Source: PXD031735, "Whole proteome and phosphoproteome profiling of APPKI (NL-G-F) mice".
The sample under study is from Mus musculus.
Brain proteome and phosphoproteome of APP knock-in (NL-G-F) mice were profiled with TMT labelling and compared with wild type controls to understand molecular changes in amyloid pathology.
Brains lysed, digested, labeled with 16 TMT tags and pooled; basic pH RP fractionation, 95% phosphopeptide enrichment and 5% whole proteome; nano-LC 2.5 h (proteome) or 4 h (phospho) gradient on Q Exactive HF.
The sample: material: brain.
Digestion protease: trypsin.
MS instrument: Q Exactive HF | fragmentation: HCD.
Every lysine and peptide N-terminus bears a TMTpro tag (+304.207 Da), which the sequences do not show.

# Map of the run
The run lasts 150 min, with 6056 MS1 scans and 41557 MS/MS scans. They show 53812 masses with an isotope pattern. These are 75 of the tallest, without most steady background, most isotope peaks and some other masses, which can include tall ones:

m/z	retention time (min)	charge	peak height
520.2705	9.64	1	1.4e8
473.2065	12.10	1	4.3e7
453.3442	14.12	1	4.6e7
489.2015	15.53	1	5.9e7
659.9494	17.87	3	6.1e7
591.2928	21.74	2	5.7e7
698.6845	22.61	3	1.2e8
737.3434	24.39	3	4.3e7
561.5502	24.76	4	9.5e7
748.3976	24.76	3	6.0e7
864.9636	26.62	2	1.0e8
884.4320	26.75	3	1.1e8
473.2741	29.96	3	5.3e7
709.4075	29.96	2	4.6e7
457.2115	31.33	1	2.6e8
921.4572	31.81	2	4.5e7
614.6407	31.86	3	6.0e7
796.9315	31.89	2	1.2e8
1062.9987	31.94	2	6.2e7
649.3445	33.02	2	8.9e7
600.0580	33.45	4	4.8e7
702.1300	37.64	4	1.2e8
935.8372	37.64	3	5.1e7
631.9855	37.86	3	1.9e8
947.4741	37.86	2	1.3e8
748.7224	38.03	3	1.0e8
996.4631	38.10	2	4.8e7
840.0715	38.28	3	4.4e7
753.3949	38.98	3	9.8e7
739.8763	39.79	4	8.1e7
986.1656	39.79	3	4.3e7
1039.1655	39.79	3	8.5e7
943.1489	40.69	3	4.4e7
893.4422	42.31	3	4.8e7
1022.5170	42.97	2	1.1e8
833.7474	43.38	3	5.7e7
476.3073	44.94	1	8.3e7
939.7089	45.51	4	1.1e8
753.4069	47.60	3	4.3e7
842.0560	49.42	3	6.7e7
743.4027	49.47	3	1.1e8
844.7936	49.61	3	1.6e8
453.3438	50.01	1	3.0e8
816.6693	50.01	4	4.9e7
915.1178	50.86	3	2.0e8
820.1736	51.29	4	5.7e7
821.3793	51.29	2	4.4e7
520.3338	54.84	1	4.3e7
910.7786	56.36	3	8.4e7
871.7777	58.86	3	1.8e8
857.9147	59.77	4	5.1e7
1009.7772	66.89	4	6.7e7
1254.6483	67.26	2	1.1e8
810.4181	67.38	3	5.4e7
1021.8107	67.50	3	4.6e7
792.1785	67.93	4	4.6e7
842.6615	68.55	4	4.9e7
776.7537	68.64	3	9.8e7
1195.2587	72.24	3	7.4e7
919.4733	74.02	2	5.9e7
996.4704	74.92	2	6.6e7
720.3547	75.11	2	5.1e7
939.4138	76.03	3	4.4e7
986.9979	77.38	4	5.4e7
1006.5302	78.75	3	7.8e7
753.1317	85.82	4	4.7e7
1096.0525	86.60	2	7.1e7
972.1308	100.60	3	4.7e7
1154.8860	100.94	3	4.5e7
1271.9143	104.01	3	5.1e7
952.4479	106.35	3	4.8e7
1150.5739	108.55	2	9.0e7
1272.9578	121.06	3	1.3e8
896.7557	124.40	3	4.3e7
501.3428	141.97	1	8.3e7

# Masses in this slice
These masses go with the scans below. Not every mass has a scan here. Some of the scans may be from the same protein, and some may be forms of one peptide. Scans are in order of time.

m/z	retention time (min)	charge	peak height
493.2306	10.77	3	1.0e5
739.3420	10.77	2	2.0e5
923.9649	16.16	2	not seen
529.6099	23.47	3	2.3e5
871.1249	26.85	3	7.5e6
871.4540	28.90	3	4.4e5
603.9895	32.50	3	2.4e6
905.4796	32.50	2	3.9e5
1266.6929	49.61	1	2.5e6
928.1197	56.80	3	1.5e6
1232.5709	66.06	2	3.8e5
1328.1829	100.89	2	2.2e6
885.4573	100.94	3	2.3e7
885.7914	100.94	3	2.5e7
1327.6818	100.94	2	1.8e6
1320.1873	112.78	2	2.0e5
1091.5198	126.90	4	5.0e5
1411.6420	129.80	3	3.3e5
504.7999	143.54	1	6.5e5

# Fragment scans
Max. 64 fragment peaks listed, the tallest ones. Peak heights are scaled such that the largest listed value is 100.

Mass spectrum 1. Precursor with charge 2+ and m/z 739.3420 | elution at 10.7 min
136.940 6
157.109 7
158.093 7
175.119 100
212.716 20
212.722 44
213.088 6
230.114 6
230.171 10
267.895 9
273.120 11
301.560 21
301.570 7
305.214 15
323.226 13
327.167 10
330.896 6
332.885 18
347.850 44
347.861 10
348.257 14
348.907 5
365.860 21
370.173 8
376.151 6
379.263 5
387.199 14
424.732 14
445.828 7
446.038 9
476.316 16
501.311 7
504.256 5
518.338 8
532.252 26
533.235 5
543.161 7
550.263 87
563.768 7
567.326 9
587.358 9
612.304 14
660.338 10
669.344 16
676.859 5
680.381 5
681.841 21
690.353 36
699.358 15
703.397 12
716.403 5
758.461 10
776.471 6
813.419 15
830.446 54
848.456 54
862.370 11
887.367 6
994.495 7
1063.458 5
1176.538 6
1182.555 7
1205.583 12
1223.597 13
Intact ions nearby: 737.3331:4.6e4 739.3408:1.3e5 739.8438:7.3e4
Putative IDs:
* GRS(+79.97)QDYPDR	99%
Interpreted peaks:
175.119  y1
387.199  y3
550.263  y4
518.338  b2
157.109  y1-H2O
158.093  y1-NH3
273.120  y2-NH3
370.173  y3-NH3
532.252  y4-H2O
533.235  y4-NH3
862.370  y7-H3PO4
501.311  b2-NH3
587.358  b3-H3PO4
830.446  b5-H3PO4
1205.583  b8-H3PO4
690.353  parent-H3PO4 2+
376.151  internal DYP
305.214  intact tag

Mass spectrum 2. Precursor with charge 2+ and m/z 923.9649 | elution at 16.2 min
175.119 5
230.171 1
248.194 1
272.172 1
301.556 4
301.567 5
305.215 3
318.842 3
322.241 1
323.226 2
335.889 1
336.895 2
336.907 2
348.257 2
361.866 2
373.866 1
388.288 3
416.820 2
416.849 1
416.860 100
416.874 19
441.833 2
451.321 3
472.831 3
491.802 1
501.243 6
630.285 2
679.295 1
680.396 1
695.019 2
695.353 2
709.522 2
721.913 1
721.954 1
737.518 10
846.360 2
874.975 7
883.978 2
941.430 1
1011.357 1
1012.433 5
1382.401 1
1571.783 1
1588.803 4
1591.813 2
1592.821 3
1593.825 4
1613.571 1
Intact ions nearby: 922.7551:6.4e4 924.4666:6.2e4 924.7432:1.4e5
Putative IDs:
* KPS(+79.97)SEEGGPDR	95%
Interpreted peaks:
175.119  y1
501.243  y5
630.285  y6
846.360  y8
737.518  b1
1012.433  y10-H3PO4
709.522  a1
874.975  parent-H3PO4 2+
305.215  intact tag

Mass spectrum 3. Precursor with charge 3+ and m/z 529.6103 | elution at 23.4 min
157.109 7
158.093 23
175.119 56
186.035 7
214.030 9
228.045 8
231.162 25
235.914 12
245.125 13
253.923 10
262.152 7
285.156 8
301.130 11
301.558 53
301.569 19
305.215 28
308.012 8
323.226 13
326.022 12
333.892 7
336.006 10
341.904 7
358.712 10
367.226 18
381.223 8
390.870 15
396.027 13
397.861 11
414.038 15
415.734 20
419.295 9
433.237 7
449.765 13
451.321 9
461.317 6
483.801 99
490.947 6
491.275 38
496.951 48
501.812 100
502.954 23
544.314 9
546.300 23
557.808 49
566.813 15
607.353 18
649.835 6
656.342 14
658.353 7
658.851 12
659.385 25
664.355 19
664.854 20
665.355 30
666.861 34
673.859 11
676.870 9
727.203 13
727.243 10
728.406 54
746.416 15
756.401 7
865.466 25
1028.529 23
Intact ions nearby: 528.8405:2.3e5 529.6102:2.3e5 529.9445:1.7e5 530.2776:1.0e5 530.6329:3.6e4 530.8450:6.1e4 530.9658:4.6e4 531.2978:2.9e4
Putative IDs:
* RYHS(+79.97)LGNISR	99%
Interpreted peaks:
175.119  y1
262.152  y2
546.300  y5
659.385  y6
461.317  b1
231.162  b1 2+
381.223  b3 2+
157.109  y1-H2O
158.093  y1-NH3
245.125  y2-NH3
728.406  y7-H3PO4
865.466  y8-H3PO4
433.237  y8-H3PO4 2+
1028.529  y9-H3PO4
607.353  b2-NH3
415.734  b4-H3PO4 2+
557.808  b7-H3PO4 2+
496.951  parent-H3PO4 3+
285.156  internal LGN
305.215  intact tag

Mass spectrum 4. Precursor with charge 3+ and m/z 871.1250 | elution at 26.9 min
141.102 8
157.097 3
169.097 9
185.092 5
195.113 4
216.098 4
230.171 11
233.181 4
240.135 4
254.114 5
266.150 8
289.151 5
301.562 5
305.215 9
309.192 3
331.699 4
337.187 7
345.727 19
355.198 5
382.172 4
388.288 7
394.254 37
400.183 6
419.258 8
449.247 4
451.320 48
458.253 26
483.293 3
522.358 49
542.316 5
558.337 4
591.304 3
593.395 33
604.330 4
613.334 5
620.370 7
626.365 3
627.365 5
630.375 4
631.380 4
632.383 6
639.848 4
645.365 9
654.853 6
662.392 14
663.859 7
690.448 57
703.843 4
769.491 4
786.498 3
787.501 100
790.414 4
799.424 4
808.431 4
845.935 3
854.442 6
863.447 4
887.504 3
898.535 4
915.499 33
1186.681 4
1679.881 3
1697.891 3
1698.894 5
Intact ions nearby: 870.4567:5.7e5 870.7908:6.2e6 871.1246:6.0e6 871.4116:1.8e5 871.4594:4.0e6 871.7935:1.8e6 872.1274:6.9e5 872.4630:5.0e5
Putative IDs:
* NSRPSS(+79.97)PVNTPSSQPPAAK via the M+1 peak	85%
* NSRPS(+79.97)SPVNTPSSQPPAAK via the M+1 peak	15%
The doubt is over which residue is modified.
Interpreted peaks under the best match:
451.320  y1
522.358  y2
593.395  y3
690.448  y4
345.727  y4 2+
787.501  y5
394.254  y5 2+
1186.681  y9
419.258  b1
662.392  b3
331.699  b3 2+
898.535  y6-NH3
645.365  b3-NH3
915.499  b6-H3PO4
458.253  b6-H3PO4 2+
613.334  b9-H3PO4 2+
663.859  b10-H3PO4 2+
703.843  b10-H2O 2+
799.424  b13-H3PO4 2+
863.447  b14-H3PO4 2+
141.102  internal PA-CO
157.097  internal PS-CO
169.097  internal PA
185.092  internal PS
195.113  internal PP
216.098  internal NT
240.135  internal PAA
266.150  internal PPA
337.187  internal PPAA
400.183  internal NTPS
305.215  intact tag

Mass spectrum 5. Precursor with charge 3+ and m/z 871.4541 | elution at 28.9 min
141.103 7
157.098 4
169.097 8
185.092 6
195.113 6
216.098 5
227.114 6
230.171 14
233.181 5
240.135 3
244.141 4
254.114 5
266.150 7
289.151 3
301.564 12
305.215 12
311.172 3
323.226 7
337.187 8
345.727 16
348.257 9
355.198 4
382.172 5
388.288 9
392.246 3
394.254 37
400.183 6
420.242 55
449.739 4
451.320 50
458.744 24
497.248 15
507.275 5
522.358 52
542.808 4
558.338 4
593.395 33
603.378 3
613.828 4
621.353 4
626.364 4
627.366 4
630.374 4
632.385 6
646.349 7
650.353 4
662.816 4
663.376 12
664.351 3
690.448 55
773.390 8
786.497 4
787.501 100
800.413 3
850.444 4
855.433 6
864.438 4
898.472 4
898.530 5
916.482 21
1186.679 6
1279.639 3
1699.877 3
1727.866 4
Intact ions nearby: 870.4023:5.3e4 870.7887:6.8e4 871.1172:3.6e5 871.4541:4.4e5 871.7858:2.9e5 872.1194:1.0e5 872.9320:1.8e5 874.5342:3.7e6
Putative IDs:
* N(+0.98)S(+79.97)RPSSPVNTPSSQPPAAK via the M+1 peak	80%
Interpreted peaks:
451.320  y1
522.358  y2
593.395  y3
690.448  y4
345.727  y4 2+
787.501  y5
394.254  y5 2+
1186.679  y9
420.242  b1
662.816  b9 2+
898.530  y6-NH3
916.482  b6-H3PO4
458.744  b6-H3PO4 2+
507.275  b7-H3PO4 2+
613.828  b9-H3PO4 2+
664.351  b10-H3PO4 2+
392.246  a1
141.103  internal PA-CO
157.098  internal PS-CO
169.097  internal PA
185.092  internal PS
195.113  internal PP
216.098  internal NT
240.135  internal PAA
266.150  internal PPA
311.172  internal PVN
337.187  internal PPAA
400.183  internal NTPS
305.215  intact tag

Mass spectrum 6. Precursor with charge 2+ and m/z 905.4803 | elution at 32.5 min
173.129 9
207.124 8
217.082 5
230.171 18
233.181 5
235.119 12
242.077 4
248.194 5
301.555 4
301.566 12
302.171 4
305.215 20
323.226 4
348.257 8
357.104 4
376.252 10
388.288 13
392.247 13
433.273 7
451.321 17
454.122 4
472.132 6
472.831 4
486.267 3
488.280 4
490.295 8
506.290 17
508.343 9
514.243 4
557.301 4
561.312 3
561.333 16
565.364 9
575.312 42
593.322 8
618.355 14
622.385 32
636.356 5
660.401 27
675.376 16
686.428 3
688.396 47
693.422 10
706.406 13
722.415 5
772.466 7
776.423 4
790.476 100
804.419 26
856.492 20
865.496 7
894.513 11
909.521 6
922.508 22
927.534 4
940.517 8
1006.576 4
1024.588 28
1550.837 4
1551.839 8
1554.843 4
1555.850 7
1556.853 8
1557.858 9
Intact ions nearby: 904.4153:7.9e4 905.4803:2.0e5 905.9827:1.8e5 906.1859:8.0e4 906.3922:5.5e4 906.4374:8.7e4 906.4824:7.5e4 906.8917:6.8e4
Putative IDs:
* SNS(+79.97)LPHPAGGGK	99%
Interpreted peaks:
451.321  y1
508.343  y2
565.364  y3
622.385  y4
693.422  y5
790.476  y6
927.534  y7
1024.588  y8
392.247  b1
506.290  b2
488.280  b2-H2O
575.312  b3-H3PO4
688.396  b4-H3PO4
922.508  b6-H3PO4
856.492  parent-H3PO4 2+
207.124  internal PH-CO
235.119  internal PH
305.215  intact tag

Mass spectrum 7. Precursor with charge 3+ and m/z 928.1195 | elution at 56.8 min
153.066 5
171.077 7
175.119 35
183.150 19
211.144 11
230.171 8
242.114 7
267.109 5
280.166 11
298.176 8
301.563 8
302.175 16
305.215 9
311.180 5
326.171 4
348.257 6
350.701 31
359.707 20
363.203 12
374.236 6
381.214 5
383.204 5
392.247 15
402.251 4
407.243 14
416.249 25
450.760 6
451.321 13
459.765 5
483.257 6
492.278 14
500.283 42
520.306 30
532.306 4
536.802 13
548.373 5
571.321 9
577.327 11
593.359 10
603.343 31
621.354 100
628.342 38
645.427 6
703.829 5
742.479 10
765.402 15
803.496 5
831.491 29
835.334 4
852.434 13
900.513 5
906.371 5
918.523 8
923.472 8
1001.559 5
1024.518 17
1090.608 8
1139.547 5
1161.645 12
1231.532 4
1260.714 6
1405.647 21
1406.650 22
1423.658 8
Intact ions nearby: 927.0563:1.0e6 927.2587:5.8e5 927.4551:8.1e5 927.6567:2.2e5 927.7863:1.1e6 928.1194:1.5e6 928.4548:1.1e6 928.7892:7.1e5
Putative IDs:
* SQTPLSTAAVSS(+79.97)QDTASHGAPLDR via the M+1 peak	60%
* SQTPLSTAAVS(+79.97)SQDTASHGAPLDR via the M+1 peak	40%
The doubt is over which residue is modified.
Interpreted peaks under the best match:
175.119  y1
500.283  y4
571.321  y5
628.342  y6
765.402  y7
383.204  y7 2+
852.434  y8
923.472  y9
1024.518  y10
1139.547  y11
392.247  b1
520.306  b2
621.354  b3
831.491  b5
918.523  b6
1090.608  b8
1161.645  b9
1260.714  b10
483.257  y4-NH3
1423.658  y14-H3PO4
603.343  b3-H2O
900.513  b6-H2O
1001.559  b7-H2O
593.359  a3
803.496  a5
183.150  internal PL-CO
211.144  internal PL
280.166  internal PLS-H2O
298.176  internal PLS
326.171  internal PLD
305.215  intact tag

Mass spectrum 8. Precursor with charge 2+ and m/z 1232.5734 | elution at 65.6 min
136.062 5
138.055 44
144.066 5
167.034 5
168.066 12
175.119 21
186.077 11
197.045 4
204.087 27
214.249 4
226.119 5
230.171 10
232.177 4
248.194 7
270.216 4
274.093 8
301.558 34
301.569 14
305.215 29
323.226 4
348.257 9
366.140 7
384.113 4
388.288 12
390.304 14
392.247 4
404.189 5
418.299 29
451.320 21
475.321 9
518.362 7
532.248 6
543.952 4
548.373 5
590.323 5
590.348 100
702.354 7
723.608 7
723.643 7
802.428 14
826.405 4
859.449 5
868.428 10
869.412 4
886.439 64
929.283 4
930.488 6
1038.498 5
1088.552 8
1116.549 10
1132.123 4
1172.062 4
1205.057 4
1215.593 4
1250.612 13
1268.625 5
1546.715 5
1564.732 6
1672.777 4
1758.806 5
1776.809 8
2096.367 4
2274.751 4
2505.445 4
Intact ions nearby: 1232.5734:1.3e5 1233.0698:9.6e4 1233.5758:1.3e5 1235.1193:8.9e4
Putative IDs:
* LGDPDGAGEPPST(+79.97)PSGLGAGGDR	85%
* LGDPDGAGEPPS(+79.97)TPSGLGAGGDR	15%
The doubt is over which residue is modified.
Interpreted peaks under the best match:
175.119  y1
404.189  y4
532.248  y6
702.354  y8
886.439  y10
418.299  b1
475.321  b2
590.348  b3
802.428  b5
859.449  b6
930.488  b7
1116.549  b9
868.428  y10-H2O
869.412  y10-NH3
1250.612  y14-H3PO4
1564.732  y18-H3PO4
1776.809  y20-H3PO4
390.304  a1
1088.552  a9
305.215  intact tag

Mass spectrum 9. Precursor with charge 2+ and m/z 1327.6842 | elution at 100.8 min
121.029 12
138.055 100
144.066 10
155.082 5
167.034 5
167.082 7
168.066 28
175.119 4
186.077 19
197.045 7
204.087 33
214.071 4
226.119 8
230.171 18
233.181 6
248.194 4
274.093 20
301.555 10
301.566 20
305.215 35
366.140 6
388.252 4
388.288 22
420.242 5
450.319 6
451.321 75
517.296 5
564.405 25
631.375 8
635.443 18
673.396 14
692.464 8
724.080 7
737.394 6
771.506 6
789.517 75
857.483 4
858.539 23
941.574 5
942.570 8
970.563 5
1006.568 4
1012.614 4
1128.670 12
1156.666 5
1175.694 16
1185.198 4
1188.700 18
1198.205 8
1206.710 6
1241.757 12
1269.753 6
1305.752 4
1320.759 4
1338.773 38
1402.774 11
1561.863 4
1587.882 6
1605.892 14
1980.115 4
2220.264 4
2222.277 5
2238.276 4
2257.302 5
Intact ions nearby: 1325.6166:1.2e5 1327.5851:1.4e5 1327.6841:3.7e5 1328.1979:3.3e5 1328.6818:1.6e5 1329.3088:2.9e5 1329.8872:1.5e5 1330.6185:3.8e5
Putative IDs:
* M(+15.99)ERPSISVIS(+79.97)PTS(+79.97)PGALK	35%
* M(+15.99)ERPS(+79.97)ISVISPTS(+79.97)PGALK	25%
* M(+15.99)ERPSIS(+79.97)VISPTS(+79.97)PGALK	25%
The doubt is over which residue is modified.
Interpreted peaks under the best match:
451.321  y1
564.405  y2
635.443  y3
692.464  y4
789.517  y5
737.394  b3
858.539  y6-H3PO4
517.296  b2-CH4SO
673.396  b3-CH4SO
857.483  b5-CH4SO
970.563  b6-CH4SO
1156.666  b8-CH4SO
1269.753  b9-CH4SO
1402.774  b10-H3PO4
226.119  internal PGA
305.215  intact tag

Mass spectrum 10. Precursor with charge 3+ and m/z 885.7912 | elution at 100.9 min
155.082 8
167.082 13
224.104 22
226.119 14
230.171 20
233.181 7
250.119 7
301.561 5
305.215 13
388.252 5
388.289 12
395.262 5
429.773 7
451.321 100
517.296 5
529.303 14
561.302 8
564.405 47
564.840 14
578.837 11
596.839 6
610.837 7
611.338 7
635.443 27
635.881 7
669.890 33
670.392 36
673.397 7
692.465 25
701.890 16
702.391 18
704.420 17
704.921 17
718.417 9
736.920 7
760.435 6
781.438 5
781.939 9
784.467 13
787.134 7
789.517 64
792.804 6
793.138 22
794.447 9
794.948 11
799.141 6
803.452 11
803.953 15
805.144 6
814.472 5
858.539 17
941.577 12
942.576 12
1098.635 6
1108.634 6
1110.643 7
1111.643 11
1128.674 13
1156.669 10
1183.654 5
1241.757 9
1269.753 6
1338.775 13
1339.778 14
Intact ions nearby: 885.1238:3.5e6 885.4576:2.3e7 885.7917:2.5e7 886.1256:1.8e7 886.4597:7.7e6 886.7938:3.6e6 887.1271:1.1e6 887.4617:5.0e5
Putative IDs:
* M(+15.99)ERPSISVIS(+79.97)PTS(+79.97)PGALK via the M+1 peak	95%
Interpreted peaks:
451.321  y1
564.405  y2
635.443  y3
692.465  y4
789.517  y5
395.262  y5 2+
561.302  b7 2+
610.837  b8 2+
858.539  y6-H3PO4
429.773  y6-H3PO4 2+
517.296  b2-CH4SO
673.397  b3-CH4SO
1156.669  b8-CH4SO
1269.753  b9-CH4SO
701.890  b10-H3PO4 2+
226.119  internal PGA
305.215  intact tag
611.338  b8 2+ M+1
702.391  b10-H3PO4 2+ M+1

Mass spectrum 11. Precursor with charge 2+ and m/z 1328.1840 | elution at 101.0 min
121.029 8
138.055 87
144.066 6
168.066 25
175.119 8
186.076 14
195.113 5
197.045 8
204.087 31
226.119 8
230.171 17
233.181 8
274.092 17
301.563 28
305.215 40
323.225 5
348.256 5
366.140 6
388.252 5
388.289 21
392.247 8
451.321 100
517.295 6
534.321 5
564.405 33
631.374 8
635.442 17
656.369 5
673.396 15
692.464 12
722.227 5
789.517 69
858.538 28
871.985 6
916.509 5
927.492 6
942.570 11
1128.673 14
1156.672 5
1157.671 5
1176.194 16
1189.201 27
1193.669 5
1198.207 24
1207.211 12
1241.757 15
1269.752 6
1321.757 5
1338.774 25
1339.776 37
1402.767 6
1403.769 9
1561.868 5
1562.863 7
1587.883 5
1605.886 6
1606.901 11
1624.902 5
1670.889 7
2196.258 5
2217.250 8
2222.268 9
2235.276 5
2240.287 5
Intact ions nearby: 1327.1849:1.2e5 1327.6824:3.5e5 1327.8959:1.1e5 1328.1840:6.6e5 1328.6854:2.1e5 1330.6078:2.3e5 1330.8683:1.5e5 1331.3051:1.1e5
Putative IDs:
* M(+15.99)ERPSISVIS(+79.97)PTS(+79.97)PGALK via the M+1 peak	40%
* M(+15.99)ERPS(+79.97)ISVISPTS(+79.97)PGALK via the M+1 peak	20%
* M(+15.99)ERPSIS(+79.97)VISPTS(+79.97)PGALK via the M+1 peak	20%
* M(+15.99)ERPSISVISPT(+79.97)S(+79.97)PGALK via the M+1 peak	5%
The doubt is over which residue is modified.
Interpreted peaks under the best match:
451.321  y1
564.405  y2
635.442  y3
692.464  y4
789.517  y5
858.538  y6-H3PO4
517.295  b2-CH4SO
673.396  b3-CH4SO
1156.672  b8-CH4SO
1269.752  b9-CH4SO
1402.767  b10-H3PO4
226.119  internal PGA
305.215  intact tag
1157.671  b8-CH4SO M+1
1403.769  b10-H3PO4 M+1

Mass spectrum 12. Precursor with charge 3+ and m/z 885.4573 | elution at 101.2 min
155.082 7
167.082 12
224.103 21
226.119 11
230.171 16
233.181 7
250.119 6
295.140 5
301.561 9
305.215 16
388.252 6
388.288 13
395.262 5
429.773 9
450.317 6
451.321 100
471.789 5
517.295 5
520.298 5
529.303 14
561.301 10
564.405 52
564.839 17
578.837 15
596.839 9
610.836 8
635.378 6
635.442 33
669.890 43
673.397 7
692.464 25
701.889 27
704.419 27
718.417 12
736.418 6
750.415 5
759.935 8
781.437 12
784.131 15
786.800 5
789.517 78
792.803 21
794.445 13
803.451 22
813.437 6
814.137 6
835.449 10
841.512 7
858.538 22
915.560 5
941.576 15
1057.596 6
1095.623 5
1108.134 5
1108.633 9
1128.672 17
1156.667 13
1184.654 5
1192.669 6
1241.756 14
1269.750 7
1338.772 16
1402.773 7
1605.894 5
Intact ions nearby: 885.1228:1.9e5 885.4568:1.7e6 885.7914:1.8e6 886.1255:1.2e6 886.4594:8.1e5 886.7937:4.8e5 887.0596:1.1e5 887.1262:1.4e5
Putative IDs:
* M(+15.99)ERPSISVIS(+79.97)PTS(+79.97)PGALK	98%
Interpreted peaks:
451.321  y1
564.405  y2
635.442  y3
692.464  y4
789.517  y5
395.262  y5 2+
561.301  b7 2+
610.836  b8 2+
858.538  y6-H3PO4
429.773  y6-H3PO4 2+
517.295  b2-CH4SO
673.397  b3-CH4SO
1057.596  b7-CH4SO
1156.667  b8-CH4SO
1269.750  b9-CH4SO
1402.773  b10-H3PO4
701.889  b10-H3PO4 2+
750.415  b11-H3PO4 2+
155.082  internal PG
226.119  internal PGA
305.215  intact tag

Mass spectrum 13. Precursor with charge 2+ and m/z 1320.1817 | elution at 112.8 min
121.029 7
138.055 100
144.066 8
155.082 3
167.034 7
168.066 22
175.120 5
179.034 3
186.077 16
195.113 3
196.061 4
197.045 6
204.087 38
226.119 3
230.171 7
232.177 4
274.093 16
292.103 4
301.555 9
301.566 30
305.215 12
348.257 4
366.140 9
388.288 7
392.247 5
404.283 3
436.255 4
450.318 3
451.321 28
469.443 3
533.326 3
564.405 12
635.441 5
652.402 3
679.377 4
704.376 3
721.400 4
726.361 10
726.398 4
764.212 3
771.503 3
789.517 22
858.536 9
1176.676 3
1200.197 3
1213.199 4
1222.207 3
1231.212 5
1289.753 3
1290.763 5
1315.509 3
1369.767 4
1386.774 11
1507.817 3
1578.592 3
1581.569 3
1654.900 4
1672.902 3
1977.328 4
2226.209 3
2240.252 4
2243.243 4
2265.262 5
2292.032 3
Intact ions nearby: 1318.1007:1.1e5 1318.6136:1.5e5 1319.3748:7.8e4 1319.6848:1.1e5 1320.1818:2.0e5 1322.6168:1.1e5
Putative IDs:
* MERPSISVIS(+79.97)PTS(+79.97)PGALK via the M+1 peak	40%
* MERPS(+79.97)ISVISPTS(+79.97)PGALK via the M+1 peak	20%
* MERPSIS(+79.97)VISPTS(+79.97)PGALK via the M+1 peak	15%
The doubt is over which residue is modified.
Interpreted peaks under the best match:
451.321  y1
564.405  y2
635.441  y3
789.517  y5
436.255  b1
721.400  b3
858.536  y6-H3PO4
704.376  b3-NH3
1386.774  b10-H3PO4
305.215  intact tag

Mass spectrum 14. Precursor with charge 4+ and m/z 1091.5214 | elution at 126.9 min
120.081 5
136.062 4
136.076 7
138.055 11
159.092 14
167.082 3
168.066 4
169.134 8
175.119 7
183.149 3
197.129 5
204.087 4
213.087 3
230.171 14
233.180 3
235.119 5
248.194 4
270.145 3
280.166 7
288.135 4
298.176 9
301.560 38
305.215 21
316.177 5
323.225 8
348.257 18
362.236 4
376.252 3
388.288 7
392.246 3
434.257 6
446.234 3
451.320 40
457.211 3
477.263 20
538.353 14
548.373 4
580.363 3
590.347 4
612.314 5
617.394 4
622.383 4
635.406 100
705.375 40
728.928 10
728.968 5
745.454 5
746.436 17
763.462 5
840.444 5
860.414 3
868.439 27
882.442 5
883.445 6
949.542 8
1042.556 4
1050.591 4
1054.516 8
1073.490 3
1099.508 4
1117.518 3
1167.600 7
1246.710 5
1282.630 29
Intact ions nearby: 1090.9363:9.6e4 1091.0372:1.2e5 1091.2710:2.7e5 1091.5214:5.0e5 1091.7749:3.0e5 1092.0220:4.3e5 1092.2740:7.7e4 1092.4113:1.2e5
Putative IDs:
* GDLDYWLDPAT(+79.97)WHSRETS(+79.97)PISSHPVTWQPSK via the M+1 peak	20%
* GDLDYWLDPATWHS(+79.97)RETS(+79.97)PISSHPVTWQPSK via the M+1 peak	15%
* GDLDYWLDPATWHSRETS(+79.97)PIS(+79.97)SHPVTWQPSK via the M+1 peak	5%
* GDLDYWLDPATWHSRETS(+79.97)PISS(+79.97)HPVTWQPSK via the M+1 peak	5%
The doubt is over which residue is modified.
Interpreted peaks under the best match:
451.320  y1
538.353  y2
635.406  y3
763.462  y4
949.542  y5
1050.591  y6
1246.710  y8
362.236  b1
477.263  b2
590.347  b3
705.375  b4
868.439  b5
1054.516  b6
1167.600  b7
1282.630  b8
1099.508  b15 2+
617.394  y3-H2O
745.454  y4-H2O
746.436  y4-NH3
840.444  a5
169.134  internal PV-CO
197.129  internal PV
213.087  internal DP
235.119  internal HP
280.166  internal PIS-H2O
288.135  internal TW
298.176  internal PIS
612.314  internal PVTWQ
136.076  imm. Y
159.092  imm. W
305.215  intact tag

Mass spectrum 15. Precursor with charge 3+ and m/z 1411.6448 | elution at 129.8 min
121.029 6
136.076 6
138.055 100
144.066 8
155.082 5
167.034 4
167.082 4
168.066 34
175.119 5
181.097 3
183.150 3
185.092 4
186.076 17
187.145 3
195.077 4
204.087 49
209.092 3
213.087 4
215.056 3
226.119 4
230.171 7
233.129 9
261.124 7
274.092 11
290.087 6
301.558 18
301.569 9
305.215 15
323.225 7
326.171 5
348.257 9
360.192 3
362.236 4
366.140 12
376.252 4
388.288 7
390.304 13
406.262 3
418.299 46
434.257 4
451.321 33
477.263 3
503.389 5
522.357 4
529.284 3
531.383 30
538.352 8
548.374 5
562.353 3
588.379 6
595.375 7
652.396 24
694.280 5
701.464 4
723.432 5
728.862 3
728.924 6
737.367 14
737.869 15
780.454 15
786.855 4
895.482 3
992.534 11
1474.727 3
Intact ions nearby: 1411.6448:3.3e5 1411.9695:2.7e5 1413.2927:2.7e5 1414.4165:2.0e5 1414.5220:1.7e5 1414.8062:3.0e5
Putative IDs: no reliable match

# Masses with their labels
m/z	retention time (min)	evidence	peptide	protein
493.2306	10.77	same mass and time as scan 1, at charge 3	GRS(+79.97)QDYPDR	Rims1
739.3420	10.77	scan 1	GRS(+79.97)QDYPDR	Rims1
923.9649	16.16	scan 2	KPS(+79.97)SEEGGPDR	Rims1
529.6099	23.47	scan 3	RYHS(+79.97)LGNISR	Dmwd
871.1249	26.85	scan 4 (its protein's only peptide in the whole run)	NSRPSS(+79.97)PVNTPSSQPPAAK via the M+1 peak (site uncertain)	Enah (rests on one peptide)
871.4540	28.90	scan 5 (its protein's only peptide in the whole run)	N(+0.98)S(+79.97)RPSSPVNTPSSQPPAAK via the M+1 peak (uncertain)	Enah, if the peptide is right (rests on one peptide)
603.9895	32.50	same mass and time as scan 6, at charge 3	SNS(+79.97)LPHPAGGGK	Dmwd
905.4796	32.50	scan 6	SNS(+79.97)LPHPAGGGK	Dmwd
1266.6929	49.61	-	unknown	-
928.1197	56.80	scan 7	SQTPLSTAAVSS(+79.97)QDTASHGAPLDR via the M+1 peak (site uncertain)	Rims1
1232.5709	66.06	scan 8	LGDPDGAGEPPST(+79.97)PSGLGAGGDR (site uncertain)	Dmwd
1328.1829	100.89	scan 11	M(+15.99)ERPSISVIS(+79.97)PTS(+79.97)PGALK via the M+1 peak (site uncertain)	Rims1
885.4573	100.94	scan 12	M(+15.99)ERPSISVIS(+79.97)PTS(+79.97)PGALK	Rims1
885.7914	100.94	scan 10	M(+15.99)ERPSISVIS(+79.97)PTS(+79.97)PGALK via the M+1 peak	Rims1
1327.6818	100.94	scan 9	M(+15.99)ERPSISVIS(+79.97)PTS(+79.97)PGALK (site uncertain)	Rims1
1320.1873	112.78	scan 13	MERPSISVIS(+79.97)PTS(+79.97)PGALK via the M+1 peak (only a guess)	Rims1, if the peptide is right
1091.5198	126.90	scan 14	GDLDYWLDPAT(+79.97)WHSRETS(+79.97)PISSHPVTWQPSK via the M+1 peak (only a guess)	Rims1, if the peptide is right
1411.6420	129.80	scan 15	unknown	-
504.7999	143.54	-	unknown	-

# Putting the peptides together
- Scans 1, 2, 7, 9, 10, 11 and 12: 4 peptides of Regulating synaptic membrane exocytosis protein 1 (Rims1, Q99NE5). These scans cover residues 93-103, 241-264, 344-352 and 554-571 of its 1463 residues. Scans 13 and 14 may belong here too.
- Scans 3, 6 and 8: 3 peptides of Dystrophia myotonica WD repeat-containing protein (Dmwd, Q08274). These scans cover residues 100-122, 485-496 and 534-543 of its 665 residues.